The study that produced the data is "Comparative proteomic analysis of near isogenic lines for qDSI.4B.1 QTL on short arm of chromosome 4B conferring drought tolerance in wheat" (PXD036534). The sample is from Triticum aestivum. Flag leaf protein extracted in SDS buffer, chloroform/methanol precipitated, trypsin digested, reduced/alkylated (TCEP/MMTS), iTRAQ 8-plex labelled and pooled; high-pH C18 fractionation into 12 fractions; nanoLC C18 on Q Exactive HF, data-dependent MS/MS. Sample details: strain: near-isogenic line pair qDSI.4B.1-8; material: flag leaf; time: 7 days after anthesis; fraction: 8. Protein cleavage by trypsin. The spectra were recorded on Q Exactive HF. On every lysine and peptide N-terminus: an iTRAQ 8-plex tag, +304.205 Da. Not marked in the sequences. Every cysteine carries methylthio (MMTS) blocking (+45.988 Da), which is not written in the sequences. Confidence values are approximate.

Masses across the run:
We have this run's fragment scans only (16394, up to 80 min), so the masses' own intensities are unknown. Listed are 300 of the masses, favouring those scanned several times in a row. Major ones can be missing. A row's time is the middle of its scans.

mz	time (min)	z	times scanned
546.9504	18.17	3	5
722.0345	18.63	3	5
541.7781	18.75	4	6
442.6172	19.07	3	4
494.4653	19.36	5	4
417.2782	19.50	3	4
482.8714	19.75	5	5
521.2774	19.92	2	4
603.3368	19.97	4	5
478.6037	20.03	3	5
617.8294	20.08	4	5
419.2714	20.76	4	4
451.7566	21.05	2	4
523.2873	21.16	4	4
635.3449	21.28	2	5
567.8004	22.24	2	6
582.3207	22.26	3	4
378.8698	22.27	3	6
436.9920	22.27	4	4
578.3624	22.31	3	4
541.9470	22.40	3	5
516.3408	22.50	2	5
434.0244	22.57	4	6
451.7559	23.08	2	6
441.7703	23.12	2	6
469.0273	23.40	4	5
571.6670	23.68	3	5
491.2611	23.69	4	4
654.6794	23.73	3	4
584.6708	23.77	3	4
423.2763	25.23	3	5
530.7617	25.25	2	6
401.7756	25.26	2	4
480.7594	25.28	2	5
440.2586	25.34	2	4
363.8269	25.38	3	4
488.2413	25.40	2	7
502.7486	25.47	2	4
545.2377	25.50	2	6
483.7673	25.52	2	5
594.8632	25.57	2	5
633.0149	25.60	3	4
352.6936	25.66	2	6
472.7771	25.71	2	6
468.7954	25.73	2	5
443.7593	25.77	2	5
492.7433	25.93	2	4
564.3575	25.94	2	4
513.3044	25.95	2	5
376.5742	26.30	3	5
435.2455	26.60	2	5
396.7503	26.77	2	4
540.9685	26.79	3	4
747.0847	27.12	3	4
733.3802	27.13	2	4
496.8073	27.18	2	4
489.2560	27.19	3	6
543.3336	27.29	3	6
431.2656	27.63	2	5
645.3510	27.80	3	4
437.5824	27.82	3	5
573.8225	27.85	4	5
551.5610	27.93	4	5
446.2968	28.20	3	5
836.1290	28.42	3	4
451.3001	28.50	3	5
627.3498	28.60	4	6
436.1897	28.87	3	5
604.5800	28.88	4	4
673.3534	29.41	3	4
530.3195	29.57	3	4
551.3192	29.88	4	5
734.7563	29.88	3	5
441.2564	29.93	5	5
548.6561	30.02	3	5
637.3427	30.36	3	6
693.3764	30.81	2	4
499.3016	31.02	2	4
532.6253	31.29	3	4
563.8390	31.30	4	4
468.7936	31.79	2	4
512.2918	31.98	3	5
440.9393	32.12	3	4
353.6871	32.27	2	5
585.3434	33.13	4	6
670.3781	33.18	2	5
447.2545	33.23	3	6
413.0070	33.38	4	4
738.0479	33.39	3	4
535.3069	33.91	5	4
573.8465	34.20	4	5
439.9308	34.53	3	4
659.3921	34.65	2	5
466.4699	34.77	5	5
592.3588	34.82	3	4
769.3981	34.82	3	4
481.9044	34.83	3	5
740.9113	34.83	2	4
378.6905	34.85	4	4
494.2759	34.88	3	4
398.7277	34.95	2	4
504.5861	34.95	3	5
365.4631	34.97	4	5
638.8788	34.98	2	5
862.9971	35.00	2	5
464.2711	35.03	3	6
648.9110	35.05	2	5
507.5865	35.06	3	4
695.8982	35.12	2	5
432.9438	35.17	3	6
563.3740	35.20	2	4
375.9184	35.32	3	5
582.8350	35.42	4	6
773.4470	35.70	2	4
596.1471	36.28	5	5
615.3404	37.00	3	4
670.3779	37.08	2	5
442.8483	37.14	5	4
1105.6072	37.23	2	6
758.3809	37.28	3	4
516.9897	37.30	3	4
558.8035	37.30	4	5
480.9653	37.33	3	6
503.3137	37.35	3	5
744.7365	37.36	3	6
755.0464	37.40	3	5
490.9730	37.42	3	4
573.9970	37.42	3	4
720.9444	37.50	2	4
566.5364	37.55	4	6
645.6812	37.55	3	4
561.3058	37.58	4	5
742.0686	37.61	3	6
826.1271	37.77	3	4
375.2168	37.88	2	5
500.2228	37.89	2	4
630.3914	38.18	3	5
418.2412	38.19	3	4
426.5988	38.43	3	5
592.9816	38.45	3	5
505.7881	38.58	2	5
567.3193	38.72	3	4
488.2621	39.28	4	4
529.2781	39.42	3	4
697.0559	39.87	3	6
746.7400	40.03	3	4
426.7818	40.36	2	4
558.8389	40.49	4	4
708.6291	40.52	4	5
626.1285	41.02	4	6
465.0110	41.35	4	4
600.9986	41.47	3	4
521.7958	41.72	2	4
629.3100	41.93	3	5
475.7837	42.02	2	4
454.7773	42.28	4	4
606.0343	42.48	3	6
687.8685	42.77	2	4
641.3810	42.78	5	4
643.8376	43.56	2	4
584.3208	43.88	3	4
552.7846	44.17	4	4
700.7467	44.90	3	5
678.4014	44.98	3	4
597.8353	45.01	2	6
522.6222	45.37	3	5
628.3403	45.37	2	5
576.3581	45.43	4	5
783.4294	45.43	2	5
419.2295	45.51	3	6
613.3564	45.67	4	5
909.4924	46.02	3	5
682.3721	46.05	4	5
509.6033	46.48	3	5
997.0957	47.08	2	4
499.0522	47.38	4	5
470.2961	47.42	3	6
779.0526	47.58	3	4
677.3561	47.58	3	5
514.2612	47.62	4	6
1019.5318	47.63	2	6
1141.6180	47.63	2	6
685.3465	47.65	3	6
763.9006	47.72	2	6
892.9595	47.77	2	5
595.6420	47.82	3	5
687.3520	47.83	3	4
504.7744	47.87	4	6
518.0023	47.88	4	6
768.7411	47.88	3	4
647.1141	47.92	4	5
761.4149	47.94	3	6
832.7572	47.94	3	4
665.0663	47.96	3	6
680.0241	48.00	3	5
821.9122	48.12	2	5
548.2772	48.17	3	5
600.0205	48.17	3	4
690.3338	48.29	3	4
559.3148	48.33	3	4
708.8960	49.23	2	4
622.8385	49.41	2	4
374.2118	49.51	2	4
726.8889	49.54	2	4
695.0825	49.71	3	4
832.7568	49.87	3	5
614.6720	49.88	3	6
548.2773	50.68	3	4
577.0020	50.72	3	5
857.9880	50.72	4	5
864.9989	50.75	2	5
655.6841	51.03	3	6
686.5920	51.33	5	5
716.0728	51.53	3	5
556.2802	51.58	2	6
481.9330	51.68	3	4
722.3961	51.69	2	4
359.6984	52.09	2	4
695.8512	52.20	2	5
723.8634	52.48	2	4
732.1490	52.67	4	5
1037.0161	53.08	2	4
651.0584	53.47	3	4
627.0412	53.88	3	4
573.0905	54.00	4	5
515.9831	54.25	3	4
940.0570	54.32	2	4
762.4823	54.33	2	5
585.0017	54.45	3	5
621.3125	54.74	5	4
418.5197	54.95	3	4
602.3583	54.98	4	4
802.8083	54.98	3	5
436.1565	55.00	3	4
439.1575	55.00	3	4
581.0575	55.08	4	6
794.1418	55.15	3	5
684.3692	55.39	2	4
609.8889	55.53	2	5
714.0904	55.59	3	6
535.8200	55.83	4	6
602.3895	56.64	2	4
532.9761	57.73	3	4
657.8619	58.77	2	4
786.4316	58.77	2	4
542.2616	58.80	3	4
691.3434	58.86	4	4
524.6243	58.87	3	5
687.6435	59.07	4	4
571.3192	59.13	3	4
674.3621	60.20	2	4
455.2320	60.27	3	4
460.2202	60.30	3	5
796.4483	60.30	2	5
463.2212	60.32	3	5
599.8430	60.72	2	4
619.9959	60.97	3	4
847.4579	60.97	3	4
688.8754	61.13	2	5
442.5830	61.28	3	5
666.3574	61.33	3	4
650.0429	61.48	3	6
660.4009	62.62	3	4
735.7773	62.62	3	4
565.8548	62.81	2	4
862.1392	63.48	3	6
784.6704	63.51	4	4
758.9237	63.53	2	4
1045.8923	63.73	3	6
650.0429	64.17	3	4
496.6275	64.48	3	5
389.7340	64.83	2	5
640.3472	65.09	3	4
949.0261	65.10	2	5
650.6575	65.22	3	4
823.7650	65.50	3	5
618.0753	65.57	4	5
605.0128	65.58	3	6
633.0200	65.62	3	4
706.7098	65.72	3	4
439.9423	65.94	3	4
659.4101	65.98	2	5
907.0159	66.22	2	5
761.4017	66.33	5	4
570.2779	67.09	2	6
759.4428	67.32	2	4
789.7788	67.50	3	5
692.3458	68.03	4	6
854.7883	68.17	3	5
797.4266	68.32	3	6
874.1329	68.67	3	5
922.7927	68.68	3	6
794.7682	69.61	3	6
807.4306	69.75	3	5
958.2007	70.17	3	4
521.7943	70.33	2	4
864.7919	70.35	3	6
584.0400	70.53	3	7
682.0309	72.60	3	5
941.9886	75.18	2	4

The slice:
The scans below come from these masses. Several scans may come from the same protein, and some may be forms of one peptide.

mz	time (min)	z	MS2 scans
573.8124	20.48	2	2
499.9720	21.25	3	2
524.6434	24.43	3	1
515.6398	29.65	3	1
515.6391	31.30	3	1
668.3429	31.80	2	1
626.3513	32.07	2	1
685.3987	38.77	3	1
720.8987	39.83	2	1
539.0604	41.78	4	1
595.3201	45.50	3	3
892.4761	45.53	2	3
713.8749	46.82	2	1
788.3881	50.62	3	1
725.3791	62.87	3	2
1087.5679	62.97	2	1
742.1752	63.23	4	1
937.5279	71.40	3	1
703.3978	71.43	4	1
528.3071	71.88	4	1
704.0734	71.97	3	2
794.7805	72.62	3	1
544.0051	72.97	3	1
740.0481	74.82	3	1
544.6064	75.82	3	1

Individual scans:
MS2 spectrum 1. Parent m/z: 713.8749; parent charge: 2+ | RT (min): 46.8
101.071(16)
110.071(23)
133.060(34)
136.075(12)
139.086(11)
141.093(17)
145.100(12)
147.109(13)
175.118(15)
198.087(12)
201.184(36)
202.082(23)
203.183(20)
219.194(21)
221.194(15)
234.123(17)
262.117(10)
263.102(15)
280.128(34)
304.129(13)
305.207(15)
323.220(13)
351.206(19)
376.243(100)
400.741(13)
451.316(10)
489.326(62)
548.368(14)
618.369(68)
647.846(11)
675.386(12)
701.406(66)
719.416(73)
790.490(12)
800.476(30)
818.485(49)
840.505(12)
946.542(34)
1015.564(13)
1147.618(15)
Explained peaks: y1 (133.06); y2 (280.13); b1 (376.24); b2 (489.33); b3 (618.37); b4 (719.42); b5 (818.49); b6 (946.54); b8 (1147.62); y2-H2O (262.12); y2-NH3 (263.10); b4-H2O (701.41); b5-H2O (800.48); b7-H2O (1015.56); a5 (790.49); internal SN (202.08); Q immonium (101.07)
Candidate sequences:
* AIETVQSNFN 0.99
From: Ribosome-recycling factor, chloroplastic (CAMPLR22A2D_LOCUS1885, A0A9R1ERY6)

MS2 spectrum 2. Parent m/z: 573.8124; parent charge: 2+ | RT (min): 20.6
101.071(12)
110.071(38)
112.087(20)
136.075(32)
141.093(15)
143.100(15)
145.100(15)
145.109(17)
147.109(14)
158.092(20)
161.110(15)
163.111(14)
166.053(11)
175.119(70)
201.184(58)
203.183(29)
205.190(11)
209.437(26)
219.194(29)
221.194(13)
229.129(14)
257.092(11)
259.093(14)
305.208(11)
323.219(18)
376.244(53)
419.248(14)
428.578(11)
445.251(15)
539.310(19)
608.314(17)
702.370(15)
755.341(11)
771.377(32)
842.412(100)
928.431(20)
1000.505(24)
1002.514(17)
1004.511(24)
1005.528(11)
Explained peaks: y1 (175.12); y4 (445.25); y5 (608.31); y6 (771.38); b1 (376.24); b2 (539.31); b3 (702.37); y1-NH3 (158.09); y2-NH3 (229.13); Q immonium (101.07); R-NH3 immonium (112.09); Y immonium (136.08)
Candidate sequences:
* AYYAQAR 0.95
From: J domain-containing protein (CFC21_008570, A0A9R1DGP0)

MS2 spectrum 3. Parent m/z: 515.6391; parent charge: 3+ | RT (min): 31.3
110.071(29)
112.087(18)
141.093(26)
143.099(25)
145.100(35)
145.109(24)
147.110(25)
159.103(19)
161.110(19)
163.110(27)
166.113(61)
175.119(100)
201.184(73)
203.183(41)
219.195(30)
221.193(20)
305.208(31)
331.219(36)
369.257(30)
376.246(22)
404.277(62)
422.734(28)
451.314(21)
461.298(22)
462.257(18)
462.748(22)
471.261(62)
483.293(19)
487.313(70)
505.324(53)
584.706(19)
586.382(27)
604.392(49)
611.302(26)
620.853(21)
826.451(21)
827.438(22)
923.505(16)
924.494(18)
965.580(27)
Explained peaks: y1 (175.12); y2 (331.22); y2^2+ (166.11); y7^2+ (422.73); y8^2+ (471.26); b1 (404.28); b2 (505.32); b3 (604.39); y7-H2O (826.45); y7-NH3 (827.44); y8-H2O (923.51); y8-NH3 (924.49); y8-H2O^2+ (462.26); y8-NH3^2+ (462.75); b2-H2O (487.31); b3-H2O (586.38); internal PPLTSD (611.30); R-NH3 immonium (112.09)
Candidate sequences:
* VTVPPLTSDRR 0.99
From: Ribosome-recycling factor, chloroplastic (CAMPLR22A2D_LOCUS1885, A0A9R1ERY6)

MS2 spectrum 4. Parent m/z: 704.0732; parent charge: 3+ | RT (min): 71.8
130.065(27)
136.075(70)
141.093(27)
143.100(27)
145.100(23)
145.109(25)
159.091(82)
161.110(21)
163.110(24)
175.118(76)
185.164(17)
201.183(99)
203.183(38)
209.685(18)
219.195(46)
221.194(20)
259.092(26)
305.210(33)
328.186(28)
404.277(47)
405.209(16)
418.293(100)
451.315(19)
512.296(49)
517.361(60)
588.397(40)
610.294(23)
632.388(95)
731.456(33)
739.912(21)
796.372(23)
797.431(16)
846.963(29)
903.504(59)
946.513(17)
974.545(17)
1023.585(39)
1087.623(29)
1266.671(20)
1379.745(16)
Explained peaks: y1 (175.12); y3 (405.21); y5 (1023.59); y5^2+ (512.30); y7 (1266.67); y8 (1379.75); y9^2+ (739.91); y10^2+ (797.43); y11^2+ (846.96); b1 (418.29); b2 (517.36); b3 (632.39); b4 (731.46); b7 (1087.62); internal DVI (328.19); W immonium (159.09); cleaved tag (305.21)
Candidate sequences:
* LVDVIQDWKTER 0.99
From: Haloacid dehalogenase-like hydrolase (CAMPLR22A2D_LOCUS3509, A0A9R1JHI2)

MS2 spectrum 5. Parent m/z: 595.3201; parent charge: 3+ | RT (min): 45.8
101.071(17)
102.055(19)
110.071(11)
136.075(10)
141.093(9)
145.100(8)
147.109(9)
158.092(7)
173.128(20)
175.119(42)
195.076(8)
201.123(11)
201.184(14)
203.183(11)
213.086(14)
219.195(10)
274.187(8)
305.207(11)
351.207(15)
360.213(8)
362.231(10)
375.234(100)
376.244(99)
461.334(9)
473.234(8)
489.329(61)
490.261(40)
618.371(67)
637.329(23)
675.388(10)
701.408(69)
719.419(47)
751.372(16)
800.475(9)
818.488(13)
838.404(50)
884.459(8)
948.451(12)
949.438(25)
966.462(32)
Compared with scan 1, this peptide measures about 357.20 Da heavier. Recurring here: that scan's b2, b3, b4 and b5. Shifted by that mass: that scan's y1 to 490.26 (y4 here), y2 to 637.33 (y5 here).
Explained peaks: y1 (175.12); y2 (274.19); y3 (375.23); y4 (490.26); y5 (637.33); y6 (751.37); y7 (838.40); y8 (966.46); b2 (489.33); b3 (618.37); b4 (719.42); b5 (818.49); y1-NH3 (158.09); y4-NH3 (473.23); y8-H2O (948.45); y8-NH3 (949.44); b4-H2O (701.41); b5-H2O (800.48); a2 (461.33); internal TV-CO (173.13); internal TV (201.12); Q immonium (101.07); E immonium (102.06)
Candidate sequences:
* AIETVQSNFN(+0.98)TVR 0.99
From: Ribosome-recycling factor, chloroplastic (CAMPLR22A2D_LOCUS1885, A0A9R1ERY6)

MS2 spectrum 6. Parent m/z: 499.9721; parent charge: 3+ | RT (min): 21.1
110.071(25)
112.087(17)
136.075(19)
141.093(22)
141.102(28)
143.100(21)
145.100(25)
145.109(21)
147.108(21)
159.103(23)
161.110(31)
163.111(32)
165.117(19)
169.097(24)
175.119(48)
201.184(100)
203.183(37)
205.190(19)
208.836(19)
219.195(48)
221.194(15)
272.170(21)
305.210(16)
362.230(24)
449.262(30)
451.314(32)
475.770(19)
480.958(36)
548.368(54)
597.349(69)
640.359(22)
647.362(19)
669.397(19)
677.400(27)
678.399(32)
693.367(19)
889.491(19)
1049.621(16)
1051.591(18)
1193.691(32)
Explained peaks: y1 (451.31); y2 (548.37); y6 (1049.62); b1 (362.23); b2 (449.26); b4 (647.36); b6^2+ (475.77); R-NH3 immonium (112.09); cleaved tag (305.21)
Candidate sequences:
* GSPTFRPK 0.99
From: GST N-terminal domain-containing protein (CFC21_097818, A0A9R1LVD0)

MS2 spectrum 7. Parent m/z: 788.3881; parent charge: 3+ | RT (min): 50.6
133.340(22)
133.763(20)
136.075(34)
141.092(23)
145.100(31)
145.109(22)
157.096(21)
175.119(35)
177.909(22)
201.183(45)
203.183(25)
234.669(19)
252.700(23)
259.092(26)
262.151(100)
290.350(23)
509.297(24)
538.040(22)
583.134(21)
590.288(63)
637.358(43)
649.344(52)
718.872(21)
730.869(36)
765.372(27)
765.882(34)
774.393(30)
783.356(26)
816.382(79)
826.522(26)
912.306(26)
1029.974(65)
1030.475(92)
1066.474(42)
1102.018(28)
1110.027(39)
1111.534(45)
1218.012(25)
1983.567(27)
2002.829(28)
Explained peaks: y1 (175.12); y2 (262.15); y5 (590.29); y7 (816.38); y9 (1066.47); b2 (509.30); b3 (637.36); b8^2+ (649.34); b9^2+ (730.87); b10^2+ (774.39); b10-NH3^2+ (765.88); Y immonium (136.08)
Candidate sequences:
* GFQIRDFEYSPEAQESR 0.99
From: V-type proton ATPase subunit C (LOC123149800, A0A9R1DIL2)

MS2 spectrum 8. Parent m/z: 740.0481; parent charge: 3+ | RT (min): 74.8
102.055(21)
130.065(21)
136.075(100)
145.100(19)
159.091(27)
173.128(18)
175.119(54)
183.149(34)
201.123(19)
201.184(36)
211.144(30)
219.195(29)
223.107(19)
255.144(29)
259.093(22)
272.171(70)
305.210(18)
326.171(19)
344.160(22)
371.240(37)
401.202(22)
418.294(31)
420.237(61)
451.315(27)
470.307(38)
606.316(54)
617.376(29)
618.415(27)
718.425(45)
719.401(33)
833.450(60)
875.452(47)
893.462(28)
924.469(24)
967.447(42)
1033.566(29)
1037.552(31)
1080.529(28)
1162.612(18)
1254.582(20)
Explained peaks: y1 (175.12); y2 (272.17); y3 (371.24); y4 (470.31); y5 (617.38); y6 (718.43); y7 (833.45); y9 (1033.57); y10 (1162.61); b1 (420.24); b2 (606.32); b3 (719.40); b5 (893.46); y2-NH3 (255.14); b5-H2O (875.45); b8-H2O (1254.58); internal LS-CO (173.13); internal LS (201.12); E immonium (102.06); Y immonium (136.08); W immonium (159.09); cleaved tag (305.21)
Candidate sequences:
* DWLSSYESLDTFVVPR 0.99
From: V-type proton ATPase subunit C (LOC123149800, A0A9R1DIL2)

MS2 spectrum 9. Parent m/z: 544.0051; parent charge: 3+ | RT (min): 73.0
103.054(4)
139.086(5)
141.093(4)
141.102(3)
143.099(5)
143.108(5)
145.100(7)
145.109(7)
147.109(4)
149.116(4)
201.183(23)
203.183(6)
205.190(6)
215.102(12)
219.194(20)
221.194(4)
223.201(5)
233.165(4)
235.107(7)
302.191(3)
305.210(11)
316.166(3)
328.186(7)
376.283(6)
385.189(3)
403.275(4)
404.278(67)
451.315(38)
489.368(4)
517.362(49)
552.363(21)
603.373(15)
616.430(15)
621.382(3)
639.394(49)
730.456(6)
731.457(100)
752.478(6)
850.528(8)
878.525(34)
Explained peaks: y1 (451.32); y2 (552.36); y3 (639.39); y4 (752.48); b1 (404.28); b2 (517.36); b3 (616.43); b4 (731.46); b5 (878.53); y3-H2O (621.38); a1 (376.28); a2 (489.37); a5 (850.53); internal VD (215.10); internal IVD (328.19); cleaved tag (305.21)
Candidate sequences:
* VIVDFLSTK 0.99
From: Esterase (LOC123067235, A0A3B5Y671)

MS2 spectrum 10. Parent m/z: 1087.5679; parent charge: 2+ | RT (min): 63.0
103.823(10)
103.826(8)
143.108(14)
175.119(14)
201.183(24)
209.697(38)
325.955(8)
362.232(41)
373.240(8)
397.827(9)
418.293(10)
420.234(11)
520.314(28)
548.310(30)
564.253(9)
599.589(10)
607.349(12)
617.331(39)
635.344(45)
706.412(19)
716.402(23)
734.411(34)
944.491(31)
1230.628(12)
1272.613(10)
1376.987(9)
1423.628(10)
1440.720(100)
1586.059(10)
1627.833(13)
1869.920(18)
Explained peaks: y1 (175.12); y8 (944.49); y12 (1272.61); y14 (1440.72); b1 (362.23); b2 (548.31); b3 (635.34); b4 (734.41); b10 (1230.63); b3-H2O (617.33); b4-H2O (716.40); a2 (520.31); a3 (607.35); a4 (706.41)
Candidate sequences:
* GWSVPAAGAEPLNTWSAR 0.90
From: Phytocyanin domain-containing protein (CFC21_104702, A0A9R1MB79)

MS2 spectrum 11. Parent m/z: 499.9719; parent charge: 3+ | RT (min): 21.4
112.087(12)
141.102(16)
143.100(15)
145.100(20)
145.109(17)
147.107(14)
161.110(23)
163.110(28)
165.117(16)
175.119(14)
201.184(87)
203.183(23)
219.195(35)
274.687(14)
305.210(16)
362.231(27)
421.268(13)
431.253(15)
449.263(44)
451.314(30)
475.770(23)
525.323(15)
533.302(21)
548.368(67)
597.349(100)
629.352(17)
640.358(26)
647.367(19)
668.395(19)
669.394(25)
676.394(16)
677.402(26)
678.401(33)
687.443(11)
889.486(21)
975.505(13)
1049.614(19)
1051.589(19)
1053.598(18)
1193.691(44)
Same precursor as scan 6 and at about the same time. Shared peaks include that scan's b1, b2, b4, b6^2+, y1 and y2.
Explained peaks: y1 (451.31); y2 (548.37); y2^2+ (274.69); y6^2+ (525.32); b1 (362.23); b2 (449.26); b4 (647.37); b6^2+ (475.77); y3-NH3 (687.44); b2-H2O (431.25); b4-H2O (629.35); a2 (421.27); R-NH3 immonium (112.09); cleaved tag (305.21)
Candidate sequences:
* GSPTFRPK 0.99
From: GST N-terminal domain-containing protein (CFC21_097818, A0A9R1LVD0)

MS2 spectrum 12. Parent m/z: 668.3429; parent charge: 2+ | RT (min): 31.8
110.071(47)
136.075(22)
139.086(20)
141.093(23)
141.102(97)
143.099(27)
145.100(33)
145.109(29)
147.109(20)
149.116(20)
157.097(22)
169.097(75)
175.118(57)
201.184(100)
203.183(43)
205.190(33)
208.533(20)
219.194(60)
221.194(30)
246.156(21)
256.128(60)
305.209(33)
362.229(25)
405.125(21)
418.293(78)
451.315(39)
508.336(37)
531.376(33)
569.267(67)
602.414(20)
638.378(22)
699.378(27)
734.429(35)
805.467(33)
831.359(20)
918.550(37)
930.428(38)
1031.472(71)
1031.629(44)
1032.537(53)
Explained peaks: y1 (175.12); y5 (569.27); y7 (831.36); y8 (930.43); Y immonium (136.08)
Candidate sequences:
* TVFDSSYGR 0.75
From: peptidylprolyl isomerase (LOC123168690, A0A3B6TQQ4), if the peptide is right

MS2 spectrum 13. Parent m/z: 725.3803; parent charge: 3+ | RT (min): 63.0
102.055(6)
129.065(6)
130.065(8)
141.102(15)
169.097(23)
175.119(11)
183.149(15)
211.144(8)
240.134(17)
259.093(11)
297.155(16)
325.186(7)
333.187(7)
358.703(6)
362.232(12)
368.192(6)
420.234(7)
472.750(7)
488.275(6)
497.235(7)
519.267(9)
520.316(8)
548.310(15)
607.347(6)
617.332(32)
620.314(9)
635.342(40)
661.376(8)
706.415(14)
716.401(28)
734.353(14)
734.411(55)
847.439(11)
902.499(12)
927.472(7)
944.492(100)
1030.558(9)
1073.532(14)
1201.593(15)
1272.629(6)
Same neutral mass as scan 10, in a different charge state and at about the same time. The peaks in common include scan 10's b1, b2, b3, b4, y1, y8 and y12.
Explained peaks: y1 (175.12); y3 (333.19); y4 (519.27); y5 (620.31); y6 (734.35); y7 (847.44); y8 (944.49); y8^2+ (472.75); y9 (1073.53); y11 (1201.59); y12 (1272.63); b1 (362.23); b2 (548.31); b3 (635.34); b4 (734.41); b6 (902.50); b8 (1030.56); y8-NH3 (927.47); b3-H2O (617.33); b4-H2O (716.40); a2 (520.32); a3 (607.35); a4 (706.42); internal AG (129.07); internal PA-CO (141.10); internal PA (169.10); internal PL-CO (183.15); internal PL (211.14); internal PAA (240.13); internal PAAG (297.16); internal PLN (325.19); internal PAAGA (368.19); internal PAAGAE (497.24); E immonium (102.06)
Candidate sequences:
* GWSVPAAGAEPLNTWSAR 0.99
From: Phytocyanin domain-containing protein (CFC21_104702, A0A9R1MB79)

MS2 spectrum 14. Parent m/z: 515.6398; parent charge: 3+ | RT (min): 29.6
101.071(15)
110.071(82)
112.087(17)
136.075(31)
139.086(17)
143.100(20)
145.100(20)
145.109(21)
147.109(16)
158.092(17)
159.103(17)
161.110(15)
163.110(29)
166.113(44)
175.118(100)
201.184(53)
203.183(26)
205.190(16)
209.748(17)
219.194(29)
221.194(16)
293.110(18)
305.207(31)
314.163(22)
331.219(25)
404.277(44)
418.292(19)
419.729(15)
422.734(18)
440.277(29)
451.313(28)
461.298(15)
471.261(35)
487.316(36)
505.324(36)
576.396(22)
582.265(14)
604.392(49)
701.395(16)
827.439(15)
The same precursor as scan 3, but 2 min earlier. Recurring here: that scan's b1, b2, b3, y1, y2, y2^2+, y7^2+ and y8^2+.
Explained peaks: y1 (175.12); y2 (331.22); y2^2+ (166.11); y7^2+ (422.73); y8^2+ (471.26); b1 (404.28); b2 (505.32); b3 (604.39); y1-NH3 (158.09); y7-NH3 (827.44); b2-H2O (487.32); a3 (576.40); R-NH3 immonium (112.09)
Candidate sequences:
* VTVPPLTSDRR 0.99
From: Ribosome-recycling factor, chloroplastic (CAMPLR22A2D_LOCUS1885, A0A9R1ERY6)

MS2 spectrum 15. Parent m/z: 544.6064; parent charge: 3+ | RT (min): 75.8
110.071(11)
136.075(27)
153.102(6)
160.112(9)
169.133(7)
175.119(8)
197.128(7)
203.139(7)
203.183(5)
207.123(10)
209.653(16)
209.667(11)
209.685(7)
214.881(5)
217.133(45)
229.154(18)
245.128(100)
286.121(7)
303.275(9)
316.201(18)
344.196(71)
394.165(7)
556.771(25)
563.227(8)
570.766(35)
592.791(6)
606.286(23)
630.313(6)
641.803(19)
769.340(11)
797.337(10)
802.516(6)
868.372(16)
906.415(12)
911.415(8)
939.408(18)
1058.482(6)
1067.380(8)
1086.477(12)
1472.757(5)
Explained peaks: none made
Candidate sequences: unidentified

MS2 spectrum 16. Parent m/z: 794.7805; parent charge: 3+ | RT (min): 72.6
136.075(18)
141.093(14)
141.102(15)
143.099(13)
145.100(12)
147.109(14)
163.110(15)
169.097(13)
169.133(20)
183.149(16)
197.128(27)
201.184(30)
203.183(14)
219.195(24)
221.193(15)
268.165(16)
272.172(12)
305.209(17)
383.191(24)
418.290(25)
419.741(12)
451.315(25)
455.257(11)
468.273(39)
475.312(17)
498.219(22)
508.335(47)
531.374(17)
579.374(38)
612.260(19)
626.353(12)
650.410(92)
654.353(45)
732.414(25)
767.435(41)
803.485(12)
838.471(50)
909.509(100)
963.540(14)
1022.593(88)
Explained peaks: y1 (451.32); y2 (508.34); y3 (579.37); y4 (650.41); b1 (468.27); b2 (654.35); b3 (767.44); b4 (838.47); b5 (909.51); b6 (1022.59); a2 (626.35); internal PV-CO (169.13); internal PV (197.13); internal PVA (268.17); internal PVAD (383.19); internal PVADD (498.22); internal PVADDN (612.26); Y immonium (136.08); cleaved tag (305.21)
Candidate sequences:
* YWIAALPVADDNVAAGK 0.99
From: V-type proton ATPase subunit C (LOC123149800, A0A9R1DIL2)

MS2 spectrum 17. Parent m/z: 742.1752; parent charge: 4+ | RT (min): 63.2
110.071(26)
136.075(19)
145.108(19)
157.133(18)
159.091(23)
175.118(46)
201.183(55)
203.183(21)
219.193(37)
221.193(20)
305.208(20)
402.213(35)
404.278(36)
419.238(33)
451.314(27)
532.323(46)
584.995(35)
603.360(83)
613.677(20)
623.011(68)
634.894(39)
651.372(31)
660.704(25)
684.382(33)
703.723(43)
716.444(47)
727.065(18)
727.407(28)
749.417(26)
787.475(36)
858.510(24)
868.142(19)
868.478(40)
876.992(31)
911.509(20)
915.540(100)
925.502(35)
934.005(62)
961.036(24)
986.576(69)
Explained peaks: y1 (175.12); y3 (419.24); y4 (532.32); y5 (603.36); y6 (716.44); y7 (787.48); y8 (858.51); y9 (915.54); y10 (986.58); b5^2+ (634.89); b10^2+ (876.99); b10^3+ (585.00); b11^2+ (934.01); b11^3+ (623.01); b12^3+ (660.70); b13^3+ (684.38); b15^3+ (727.07); y3-NH3 (402.21); b10-NH3^2+ (868.48); b11-NH3^2+ (925.50); cleaved tag (305.21)
Candidate sequences:
* RFEVKPGQSN(+0.98)NIAGAALALPFR 0.80
* RFEVKPGQ(+0.98)SNNIAGAALALPFR 0.10
* RFEVKPGQSNN(+0.98)IAGAALALPFR 0.05
From: GST N-terminal domain-containing protein (CFC21_097818, A0A9R1LVD0)

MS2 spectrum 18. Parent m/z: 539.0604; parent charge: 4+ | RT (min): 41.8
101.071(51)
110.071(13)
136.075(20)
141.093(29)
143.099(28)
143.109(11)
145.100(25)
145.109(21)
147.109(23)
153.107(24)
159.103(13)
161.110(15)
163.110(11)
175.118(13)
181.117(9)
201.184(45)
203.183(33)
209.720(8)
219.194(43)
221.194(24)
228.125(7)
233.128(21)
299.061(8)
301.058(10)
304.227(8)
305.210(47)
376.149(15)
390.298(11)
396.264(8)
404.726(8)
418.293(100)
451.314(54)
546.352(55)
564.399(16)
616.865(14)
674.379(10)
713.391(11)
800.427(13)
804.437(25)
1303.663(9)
Explained peaks: y1 (451.31); y2 (564.40); y3 (713.39); y4 (800.43); y5^2+ (616.87); y6^2+ (674.38); y8^2+ (804.44); b1 (418.29); b2 (546.35); a1 (390.30); internal PYD (376.15); Q immonium (101.07); Y immonium (136.08); cleaved tag (305.21)
Candidate sequences:
* IQPYDKSCLK 0.99
From: Ribosome-recycling factor, chloroplastic (CAMPLR22A2D_LOCUS1885, A0A9R1ERY6)

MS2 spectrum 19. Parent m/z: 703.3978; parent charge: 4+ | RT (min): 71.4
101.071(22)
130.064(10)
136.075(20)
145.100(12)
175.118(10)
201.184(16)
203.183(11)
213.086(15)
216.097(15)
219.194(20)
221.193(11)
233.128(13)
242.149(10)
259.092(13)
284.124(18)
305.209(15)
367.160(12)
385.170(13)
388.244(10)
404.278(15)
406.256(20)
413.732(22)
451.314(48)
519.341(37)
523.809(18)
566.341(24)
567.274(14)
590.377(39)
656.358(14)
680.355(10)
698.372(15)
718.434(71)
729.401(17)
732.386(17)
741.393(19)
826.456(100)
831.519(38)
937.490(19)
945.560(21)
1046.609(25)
Explained peaks: y1 (451.31); y2 (566.34); y3 (729.40); y4 (826.46); y4^2+ (413.73); b1 (406.26); b2 (519.34); b3 (590.38); b4 (718.43); b5 (831.52); b6 (945.56); b7 (1046.61); y5-NH3 (937.49); internal PD (213.09); internal NT (216.10); internal QI (242.15); internal PDA (284.12); internal TPDA (385.17); Q immonium (101.07); Y immonium (136.08); cleaved tag (305.21)
Candidate sequences:
* TIAQINTPDATSLLIQPYDK 0.99
From: Ribosome-recycling factor, chloroplastic (CAMPLR22A2D_LOCUS1885, A0A9R1ERY6)

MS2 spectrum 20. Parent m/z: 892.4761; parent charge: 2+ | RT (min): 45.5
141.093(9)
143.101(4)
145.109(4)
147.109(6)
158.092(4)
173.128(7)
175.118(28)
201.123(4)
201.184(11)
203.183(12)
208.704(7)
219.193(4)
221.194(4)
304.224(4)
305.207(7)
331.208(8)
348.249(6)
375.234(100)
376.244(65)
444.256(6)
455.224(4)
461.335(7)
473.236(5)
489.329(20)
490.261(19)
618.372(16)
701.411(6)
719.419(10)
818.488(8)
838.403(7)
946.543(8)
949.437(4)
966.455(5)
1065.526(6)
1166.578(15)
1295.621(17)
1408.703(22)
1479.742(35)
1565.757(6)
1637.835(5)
The same neutral mass as scan 5, at another charge and at about the same time. Shared peaks include that scan's b3, b4, b5, y1, y3, y4, y7 and y8.
Explained peaks: y1 (175.12); y3 (375.23); y4 (490.26); y7 (838.40); y8 (966.46); y9 (1065.53); y10 (1166.58); y11 (1295.62); y12 (1408.70); b1 (376.24); b2 (489.33); b3 (618.37); b4 (719.42); b5 (818.49); b6 (946.54); y1-NH3 (158.09); y4-NH3 (473.24); y8-NH3 (949.44); b4-H2O (701.41); a1 (348.25); a2 (461.34); internal TV-CO (173.13); internal TV (201.12)
Candidate sequences:
* AIETVQSNFN(+0.98)TVR 0.99
From: Ribosome-recycling factor, chloroplastic (CAMPLR22A2D_LOCUS1885, A0A9R1ERY6)

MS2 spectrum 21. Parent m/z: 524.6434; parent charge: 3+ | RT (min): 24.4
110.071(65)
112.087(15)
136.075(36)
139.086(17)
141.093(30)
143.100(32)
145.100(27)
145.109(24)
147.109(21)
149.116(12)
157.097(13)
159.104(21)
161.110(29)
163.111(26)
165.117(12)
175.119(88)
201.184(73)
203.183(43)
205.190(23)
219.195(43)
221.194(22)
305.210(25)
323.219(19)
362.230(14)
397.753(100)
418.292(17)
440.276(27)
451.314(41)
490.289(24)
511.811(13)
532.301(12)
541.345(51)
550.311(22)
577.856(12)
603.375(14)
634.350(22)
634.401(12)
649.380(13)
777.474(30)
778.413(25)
Explained peaks: y1 (175.12); y5 (541.35); y7^2+ (397.75); y9^2+ (511.81); b3 (550.31); b4 (649.38); y7-NH3 (777.47); b3-H2O (532.30); b10-NH3^2+ (634.35); R-NH3 immonium (112.09); cleaved tag (305.21)
Candidate sequences:
* SGTVEPRPGVLR 0.90
From: Haloacid dehalogenase-like hydrolase (CAMPLR22A2D_LOCUS3509, A0A9R1JHI2)

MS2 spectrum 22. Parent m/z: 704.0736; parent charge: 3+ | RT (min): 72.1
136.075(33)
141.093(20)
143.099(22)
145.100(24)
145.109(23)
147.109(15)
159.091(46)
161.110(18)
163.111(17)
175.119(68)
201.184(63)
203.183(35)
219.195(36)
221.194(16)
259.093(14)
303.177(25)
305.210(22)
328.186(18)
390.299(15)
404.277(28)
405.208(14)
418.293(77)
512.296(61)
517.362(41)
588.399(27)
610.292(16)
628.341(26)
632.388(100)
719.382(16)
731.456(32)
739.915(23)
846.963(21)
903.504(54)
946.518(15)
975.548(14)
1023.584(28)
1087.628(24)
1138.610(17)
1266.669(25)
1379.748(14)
The same precursor as scan 4 and at about the same time. The peaks in common include that scan's y1, y3, y5, y5^2+, y7, y8, y9^2+ and y11^2+.
Explained peaks: y1 (175.12); y3 (405.21); y5 (1023.58); y5^2+ (512.30); y6 (1138.61); y7 (1266.67); y8 (1379.75); y9^2+ (739.92); y11^2+ (846.96); b1 (418.29); b2 (517.36); b3 (632.39); b4 (731.46); b7 (1087.63); a1 (390.30); internal DVI (328.19); W immonium (159.09); cleaved tag (305.21)
Candidate sequences:
* LVDVIQDWKTER 0.99
From: Haloacid dehalogenase-like hydrolase (CAMPLR22A2D_LOCUS3509, A0A9R1JHI2)

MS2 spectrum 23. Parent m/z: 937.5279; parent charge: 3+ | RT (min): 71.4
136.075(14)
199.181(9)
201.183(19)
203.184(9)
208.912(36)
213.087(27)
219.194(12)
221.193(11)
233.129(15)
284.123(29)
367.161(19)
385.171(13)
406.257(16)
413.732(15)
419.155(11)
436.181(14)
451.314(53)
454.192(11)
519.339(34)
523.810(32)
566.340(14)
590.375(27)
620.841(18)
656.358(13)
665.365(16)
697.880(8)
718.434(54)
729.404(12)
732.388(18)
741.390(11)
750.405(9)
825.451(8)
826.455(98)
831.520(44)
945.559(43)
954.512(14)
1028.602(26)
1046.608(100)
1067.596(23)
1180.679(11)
Same neutral mass as scan 19, in a different charge state and at about the same time. The peaks in common include scan 19's b5, b6, b7, y1, y2, y3, y4 and y4^2+.
Explained peaks: y1 (451.31); y2 (566.34); y3 (729.40); y4 (826.46); y4^2+ (413.73); y5 (954.51); y6 (1067.60); y7 (1180.68); b1 (406.26); b2 (519.34); b3 (590.38); b4 (718.43); b5 (831.52); b6 (945.56); b7 (1046.61); y12-H2O^2+ (825.45); b7-H2O (1028.60); internal PD (213.09); internal PDA (284.12); internal TPDA (385.17); Y immonium (136.08)
Candidate sequences:
* TIAQINTPDATSLLIQPYDK 0.99
From: Ribosome-recycling factor, chloroplastic (CAMPLR22A2D_LOCUS1885, A0A9R1ERY6)

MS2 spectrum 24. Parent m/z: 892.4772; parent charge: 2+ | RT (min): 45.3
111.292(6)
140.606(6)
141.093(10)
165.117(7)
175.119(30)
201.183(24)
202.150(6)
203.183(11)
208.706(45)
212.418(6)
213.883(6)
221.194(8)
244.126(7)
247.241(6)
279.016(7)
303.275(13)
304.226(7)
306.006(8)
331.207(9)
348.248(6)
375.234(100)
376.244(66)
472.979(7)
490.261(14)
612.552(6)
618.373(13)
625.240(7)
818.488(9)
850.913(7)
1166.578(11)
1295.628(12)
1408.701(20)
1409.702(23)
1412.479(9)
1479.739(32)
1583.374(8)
Same neutral mass as scan 5, in a different charge state and at about the same time. Recurring here: that scan's b3, b5, y1, y3 and y4.
Explained peaks: y1 (175.12); y3 (375.23); y4 (490.26); y10 (1166.58); y11 (1295.63); y12 (1408.70); b1 (376.24); b3 (618.37); b5 (818.49); b10 (1409.70); a1 (348.25)
Candidate sequences:
* AIETVQSNFN(+0.98)TVR 0.99
From: Ribosome-recycling factor, chloroplastic (CAMPLR22A2D_LOCUS1885, A0A9R1ERY6)

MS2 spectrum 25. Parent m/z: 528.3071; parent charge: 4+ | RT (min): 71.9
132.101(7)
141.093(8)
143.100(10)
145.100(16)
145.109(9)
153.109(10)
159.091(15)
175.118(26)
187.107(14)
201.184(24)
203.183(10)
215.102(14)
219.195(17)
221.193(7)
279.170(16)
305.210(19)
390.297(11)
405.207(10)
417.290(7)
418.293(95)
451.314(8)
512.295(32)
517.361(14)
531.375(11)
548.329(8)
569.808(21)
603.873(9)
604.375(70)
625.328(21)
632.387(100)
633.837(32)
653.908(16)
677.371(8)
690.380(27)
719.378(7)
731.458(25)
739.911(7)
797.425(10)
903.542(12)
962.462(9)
The same neutral mass as scan 22, in a different charge state and at about the same time. The peaks in common include scan 22's b1, b2, b3, b4, y1, y3, y5^2+ and y9^2+.
Explained peaks: y1 (175.12); y3 (405.21); y5^2+ (512.30); y6^2+ (569.81); y7^2+ (633.84); y8^2+ (690.38); y9^2+ (739.91); y10^2+ (797.43); b1 (418.29); b2 (517.36); b3 (632.39); b4 (731.46); y7-NH3^2+ (625.33); a1 (390.30); internal VD-CO (187.11); internal VD (215.10); W immonium (159.09); cleaved tag (305.21)
Candidate sequences:
* LVDVIQDWKTER 0.99
From: Haloacid dehalogenase-like hydrolase (CAMPLR22A2D_LOCUS3509, A0A9R1JHI2)

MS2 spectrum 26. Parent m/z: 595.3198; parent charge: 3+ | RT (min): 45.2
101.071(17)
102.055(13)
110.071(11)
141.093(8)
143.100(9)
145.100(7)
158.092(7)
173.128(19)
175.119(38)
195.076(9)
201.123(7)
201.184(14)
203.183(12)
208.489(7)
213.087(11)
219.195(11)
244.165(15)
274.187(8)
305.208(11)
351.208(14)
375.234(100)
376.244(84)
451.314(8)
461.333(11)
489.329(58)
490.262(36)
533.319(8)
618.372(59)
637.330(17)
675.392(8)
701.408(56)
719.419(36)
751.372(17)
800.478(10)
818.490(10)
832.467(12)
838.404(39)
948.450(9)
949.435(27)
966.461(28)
The same neutral mass as scan 20, in a different charge state and at about the same time. Recurring here: scan 20's b3, b4, b5, y1, y3, y4, y7 and y8.
Explained peaks: y1 (175.12); y2 (274.19); y3 (375.23); y4 (490.26); y5 (637.33); y6 (751.37); y7 (838.40); y8 (966.46); b2 (489.33); b3 (618.37); b4 (719.42); b5 (818.49); y1-NH3 (158.09); y8-H2O (948.45); y8-NH3 (949.44); b4-H2O (701.41); b5-H2O (800.48); a2 (461.33); internal TV-CO (173.13); internal TV (201.12); Q immonium (101.07); E immonium (102.06)
Candidate sequences:
* AIETVQSNFN(+0.98)TVR 0.99
From: Ribosome-recycling factor, chloroplastic (CAMPLR22A2D_LOCUS1885, A0A9R1ERY6)

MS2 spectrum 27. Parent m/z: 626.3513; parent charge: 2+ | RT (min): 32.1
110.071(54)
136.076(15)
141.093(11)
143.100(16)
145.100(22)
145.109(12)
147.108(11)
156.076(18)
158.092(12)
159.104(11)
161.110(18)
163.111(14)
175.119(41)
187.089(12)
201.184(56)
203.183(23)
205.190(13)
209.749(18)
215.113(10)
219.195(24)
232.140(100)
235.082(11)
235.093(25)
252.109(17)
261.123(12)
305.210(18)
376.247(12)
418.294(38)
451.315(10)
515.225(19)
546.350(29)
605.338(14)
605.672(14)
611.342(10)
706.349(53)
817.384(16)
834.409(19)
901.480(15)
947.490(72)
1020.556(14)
Explained peaks: y1 (175.12); y2 (232.14); y6 (706.35); y7 (834.41); b1 (418.29); b2 (546.35); b6 (1020.56); y1-NH3 (158.09); y2-NH3 (215.11); y7-NH3 (817.38); Y immonium (136.08); cleaved tag (305.21)
Candidate sequences:
* LQPYVDGR 0.98
From: J domain-containing protein (CFC21_008570, A0A9R1DGP0)

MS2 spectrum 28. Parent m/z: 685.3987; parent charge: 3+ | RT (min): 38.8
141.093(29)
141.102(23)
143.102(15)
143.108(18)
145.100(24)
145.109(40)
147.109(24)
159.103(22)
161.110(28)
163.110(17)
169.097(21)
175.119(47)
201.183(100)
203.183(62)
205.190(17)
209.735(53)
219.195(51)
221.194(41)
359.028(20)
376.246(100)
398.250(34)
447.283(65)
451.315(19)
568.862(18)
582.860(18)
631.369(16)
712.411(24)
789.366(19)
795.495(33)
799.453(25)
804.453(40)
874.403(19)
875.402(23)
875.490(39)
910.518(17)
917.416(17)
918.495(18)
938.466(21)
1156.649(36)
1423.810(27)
Explained peaks: y1 (175.12); y4 (795.50); y4^2+ (398.25); y5 (910.52); y7 (1156.65); y10 (1423.81); y10^2+ (712.41); y12^2+ (804.45); b1 (376.25); b2 (447.28); b4 (631.37); b6 (799.45)
Candidate sequences:
* AAPSPAVFVDKSTR 0.99
From: Succinate--CoA ligase [ADP-forming] subunit alpha, mitochondrial (CAMPLR22A2D_LOCUS1831, A0A9R1JF17)

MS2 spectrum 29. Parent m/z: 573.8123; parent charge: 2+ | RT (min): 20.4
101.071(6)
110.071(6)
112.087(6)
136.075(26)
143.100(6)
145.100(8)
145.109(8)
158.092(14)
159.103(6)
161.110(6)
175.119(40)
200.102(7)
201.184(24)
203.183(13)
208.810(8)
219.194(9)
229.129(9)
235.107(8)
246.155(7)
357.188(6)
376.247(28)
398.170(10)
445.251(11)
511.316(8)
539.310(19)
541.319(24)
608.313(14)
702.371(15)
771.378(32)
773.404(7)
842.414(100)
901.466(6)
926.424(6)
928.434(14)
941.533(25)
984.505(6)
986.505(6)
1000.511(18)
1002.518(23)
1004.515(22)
The same precursor as scan 2 and at about the same time. Shared peaks include scan 2's b1, b2, b3, y1, y4, y5 and y6.
Explained peaks: y1 (175.12); y2 (246.16); y4 (445.25); y5 (608.31); y6 (771.38); b1 (376.25); b2 (539.31); b3 (702.37); b4 (773.40); b5 (901.47); y1-NH3 (158.09); y2-NH3 (229.13); y3-NH3 (357.19); a2 (511.32); internal YYA (398.17); Q immonium (101.07); R-NH3 immonium (112.09); Y immonium (136.08)
Candidate sequences:
* AYYAQAR 0.99
From: J domain-containing protein (CFC21_008570, A0A9R1DGP0)

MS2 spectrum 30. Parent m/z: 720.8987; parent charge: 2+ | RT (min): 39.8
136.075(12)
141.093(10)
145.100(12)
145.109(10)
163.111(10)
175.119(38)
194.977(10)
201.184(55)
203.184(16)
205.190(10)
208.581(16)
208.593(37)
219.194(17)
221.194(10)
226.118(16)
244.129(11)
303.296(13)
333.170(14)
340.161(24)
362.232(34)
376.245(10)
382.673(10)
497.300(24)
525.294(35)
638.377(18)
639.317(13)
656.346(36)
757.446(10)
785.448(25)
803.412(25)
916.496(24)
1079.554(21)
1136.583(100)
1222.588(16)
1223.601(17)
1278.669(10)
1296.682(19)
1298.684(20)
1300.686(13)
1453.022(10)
Explained peaks: y1 (175.12); y6 (656.35); y7 (803.41); y8 (916.50); y9 (1079.55); b1 (362.23); b2 (525.29); b3 (638.38); b4 (785.45); y6-NH3 (639.32); a2 (497.30); internal PQN (340.16); Y immonium (136.08)
Candidate sequences:
* GYLFPQNAAR 0.99
From: monodehydroascorbate reductase (NADH) (LOC123152701, A0A3B6RFJ3)

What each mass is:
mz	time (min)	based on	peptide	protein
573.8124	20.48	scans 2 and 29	AYYAQAR	J domain-containing protein (A0A9R1DGP0)
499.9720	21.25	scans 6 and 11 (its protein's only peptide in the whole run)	GSPTFRPK	GST N-terminal domain-containing protein (A0A9R1LVD0) (rests on one peptide)
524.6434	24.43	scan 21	SGTVEPRPGVLR	Haloacid dehalogenase-like hydrolase (A0A9R1JHI2)
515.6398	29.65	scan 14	VTVPPLTSDRR	Ribosome-recycling factor, chloroplastic (A0A9R1ERY6)
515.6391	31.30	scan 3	VTVPPLTSDRR	Ribosome-recycling factor, chloroplastic (A0A9R1ERY6)
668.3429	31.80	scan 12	TVFDSSYGR (uncertain)	peptidylprolyl isomerase (A0A3B6TQQ4), if the peptide is right
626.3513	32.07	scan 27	LQPYVDGR	J domain-containing protein (A0A9R1DGP0)
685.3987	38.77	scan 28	AAPSPAVFVDKSTR	Succinate--CoA ligase [ADP-forming] subunit alpha, mitochondrial (A0A9R1JF17)
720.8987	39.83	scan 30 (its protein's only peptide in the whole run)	GYLFPQNAAR	monodehydroascorbate reductase (NADH) (A0A3B6RFJ3) (rests on one peptide)
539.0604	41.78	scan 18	IQPYDKSCLK	Ribosome-recycling factor, chloroplastic (A0A9R1ERY6)
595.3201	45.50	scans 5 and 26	AIETVQSNFN(+0.98)TVR	Ribosome-recycling factor, chloroplastic (A0A9R1ERY6)
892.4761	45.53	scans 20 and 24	AIETVQSNFN(+0.98)TVR	Ribosome-recycling factor, chloroplastic (A0A9R1ERY6)
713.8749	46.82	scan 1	AIETVQSNFN	Ribosome-recycling factor, chloroplastic (A0A9R1ERY6)
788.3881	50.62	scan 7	GFQIRDFEYSPEAQESR	V-type proton ATPase subunit C (A0A9R1DIL2)
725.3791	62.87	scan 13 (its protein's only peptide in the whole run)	GWSVPAAGAEPLNTWSAR	Phytocyanin domain-containing protein (A0A9R1MB79) (rests on one peptide)
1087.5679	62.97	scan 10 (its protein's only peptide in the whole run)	GWSVPAAGAEPLNTWSAR	Phytocyanin domain-containing protein (A0A9R1MB79) (rests on one peptide)
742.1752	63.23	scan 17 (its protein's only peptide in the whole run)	RFEVKPGQSN(+0.98)NIAGAALALPFR (site uncertain)	GST N-terminal domain-containing protein (A0A9R1LVD0) (rests on one peptide)
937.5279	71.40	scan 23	TIAQINTPDATSLLIQPYDK	Ribosome-recycling factor, chloroplastic (A0A9R1ERY6)
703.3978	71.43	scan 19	TIAQINTPDATSLLIQPYDK	Ribosome-recycling factor, chloroplastic (A0A9R1ERY6)
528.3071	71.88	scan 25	LVDVIQDWKTER	Haloacid dehalogenase-like hydrolase (A0A9R1JHI2)
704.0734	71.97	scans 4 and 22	LVDVIQDWKTER	Haloacid dehalogenase-like hydrolase (A0A9R1JHI2)
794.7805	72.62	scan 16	YWIAALPVADDNVAAGK	V-type proton ATPase subunit C (A0A9R1DIL2)
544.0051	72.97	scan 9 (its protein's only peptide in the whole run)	VIVDFLSTK	Esterase (A0A3B5Y671) (rests on one peptide)
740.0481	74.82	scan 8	DWLSSYESLDTFVVPR	V-type proton ATPase subunit C (A0A9R1DIL2)
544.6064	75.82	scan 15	unassigned	-

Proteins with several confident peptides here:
- Scans 1, 3, 5, 14, 18, 19, 20, 23, 24 and 26: 5 peptides of Ribosome-recycling factor, chloroplastic (CAMPLR22A2D_LOCUS1885, A0A9R1ERY6). These scans cover residues 97-109, 134-157 and 181-191 of its 266 residues.
- Scans 2, 27 and 29: 2 peptides of J domain-containing protein (CFC21_008570, A0A9R1DGP0). These scans cover residues 25-31 and 149-156 of its 339 residues.
- Scans 4, 21, 22 and 25: 2 peptides of Haloacid dehalogenase-like hydrolase (CAMPLR22A2D_LOCUS3509, A0A9R1JHI2). These scans cover residues 156-167 and 174-185 of its 319 residues.
- Scans 6, 11 and 17: 2 peptides of GST N-terminal domain-containing protein (CFC21_097818, A0A9R1LVD0). These scans cover residues 67-88 and 171-178 of its 334 residues.
- Scans 7, 8 and 16: 3 peptides of V-type proton ATPase subunit C (LOC123149800, A0A9R1DIL2). These scans cover residues 5-21, 200-215 and 249-265 of its 380 residues.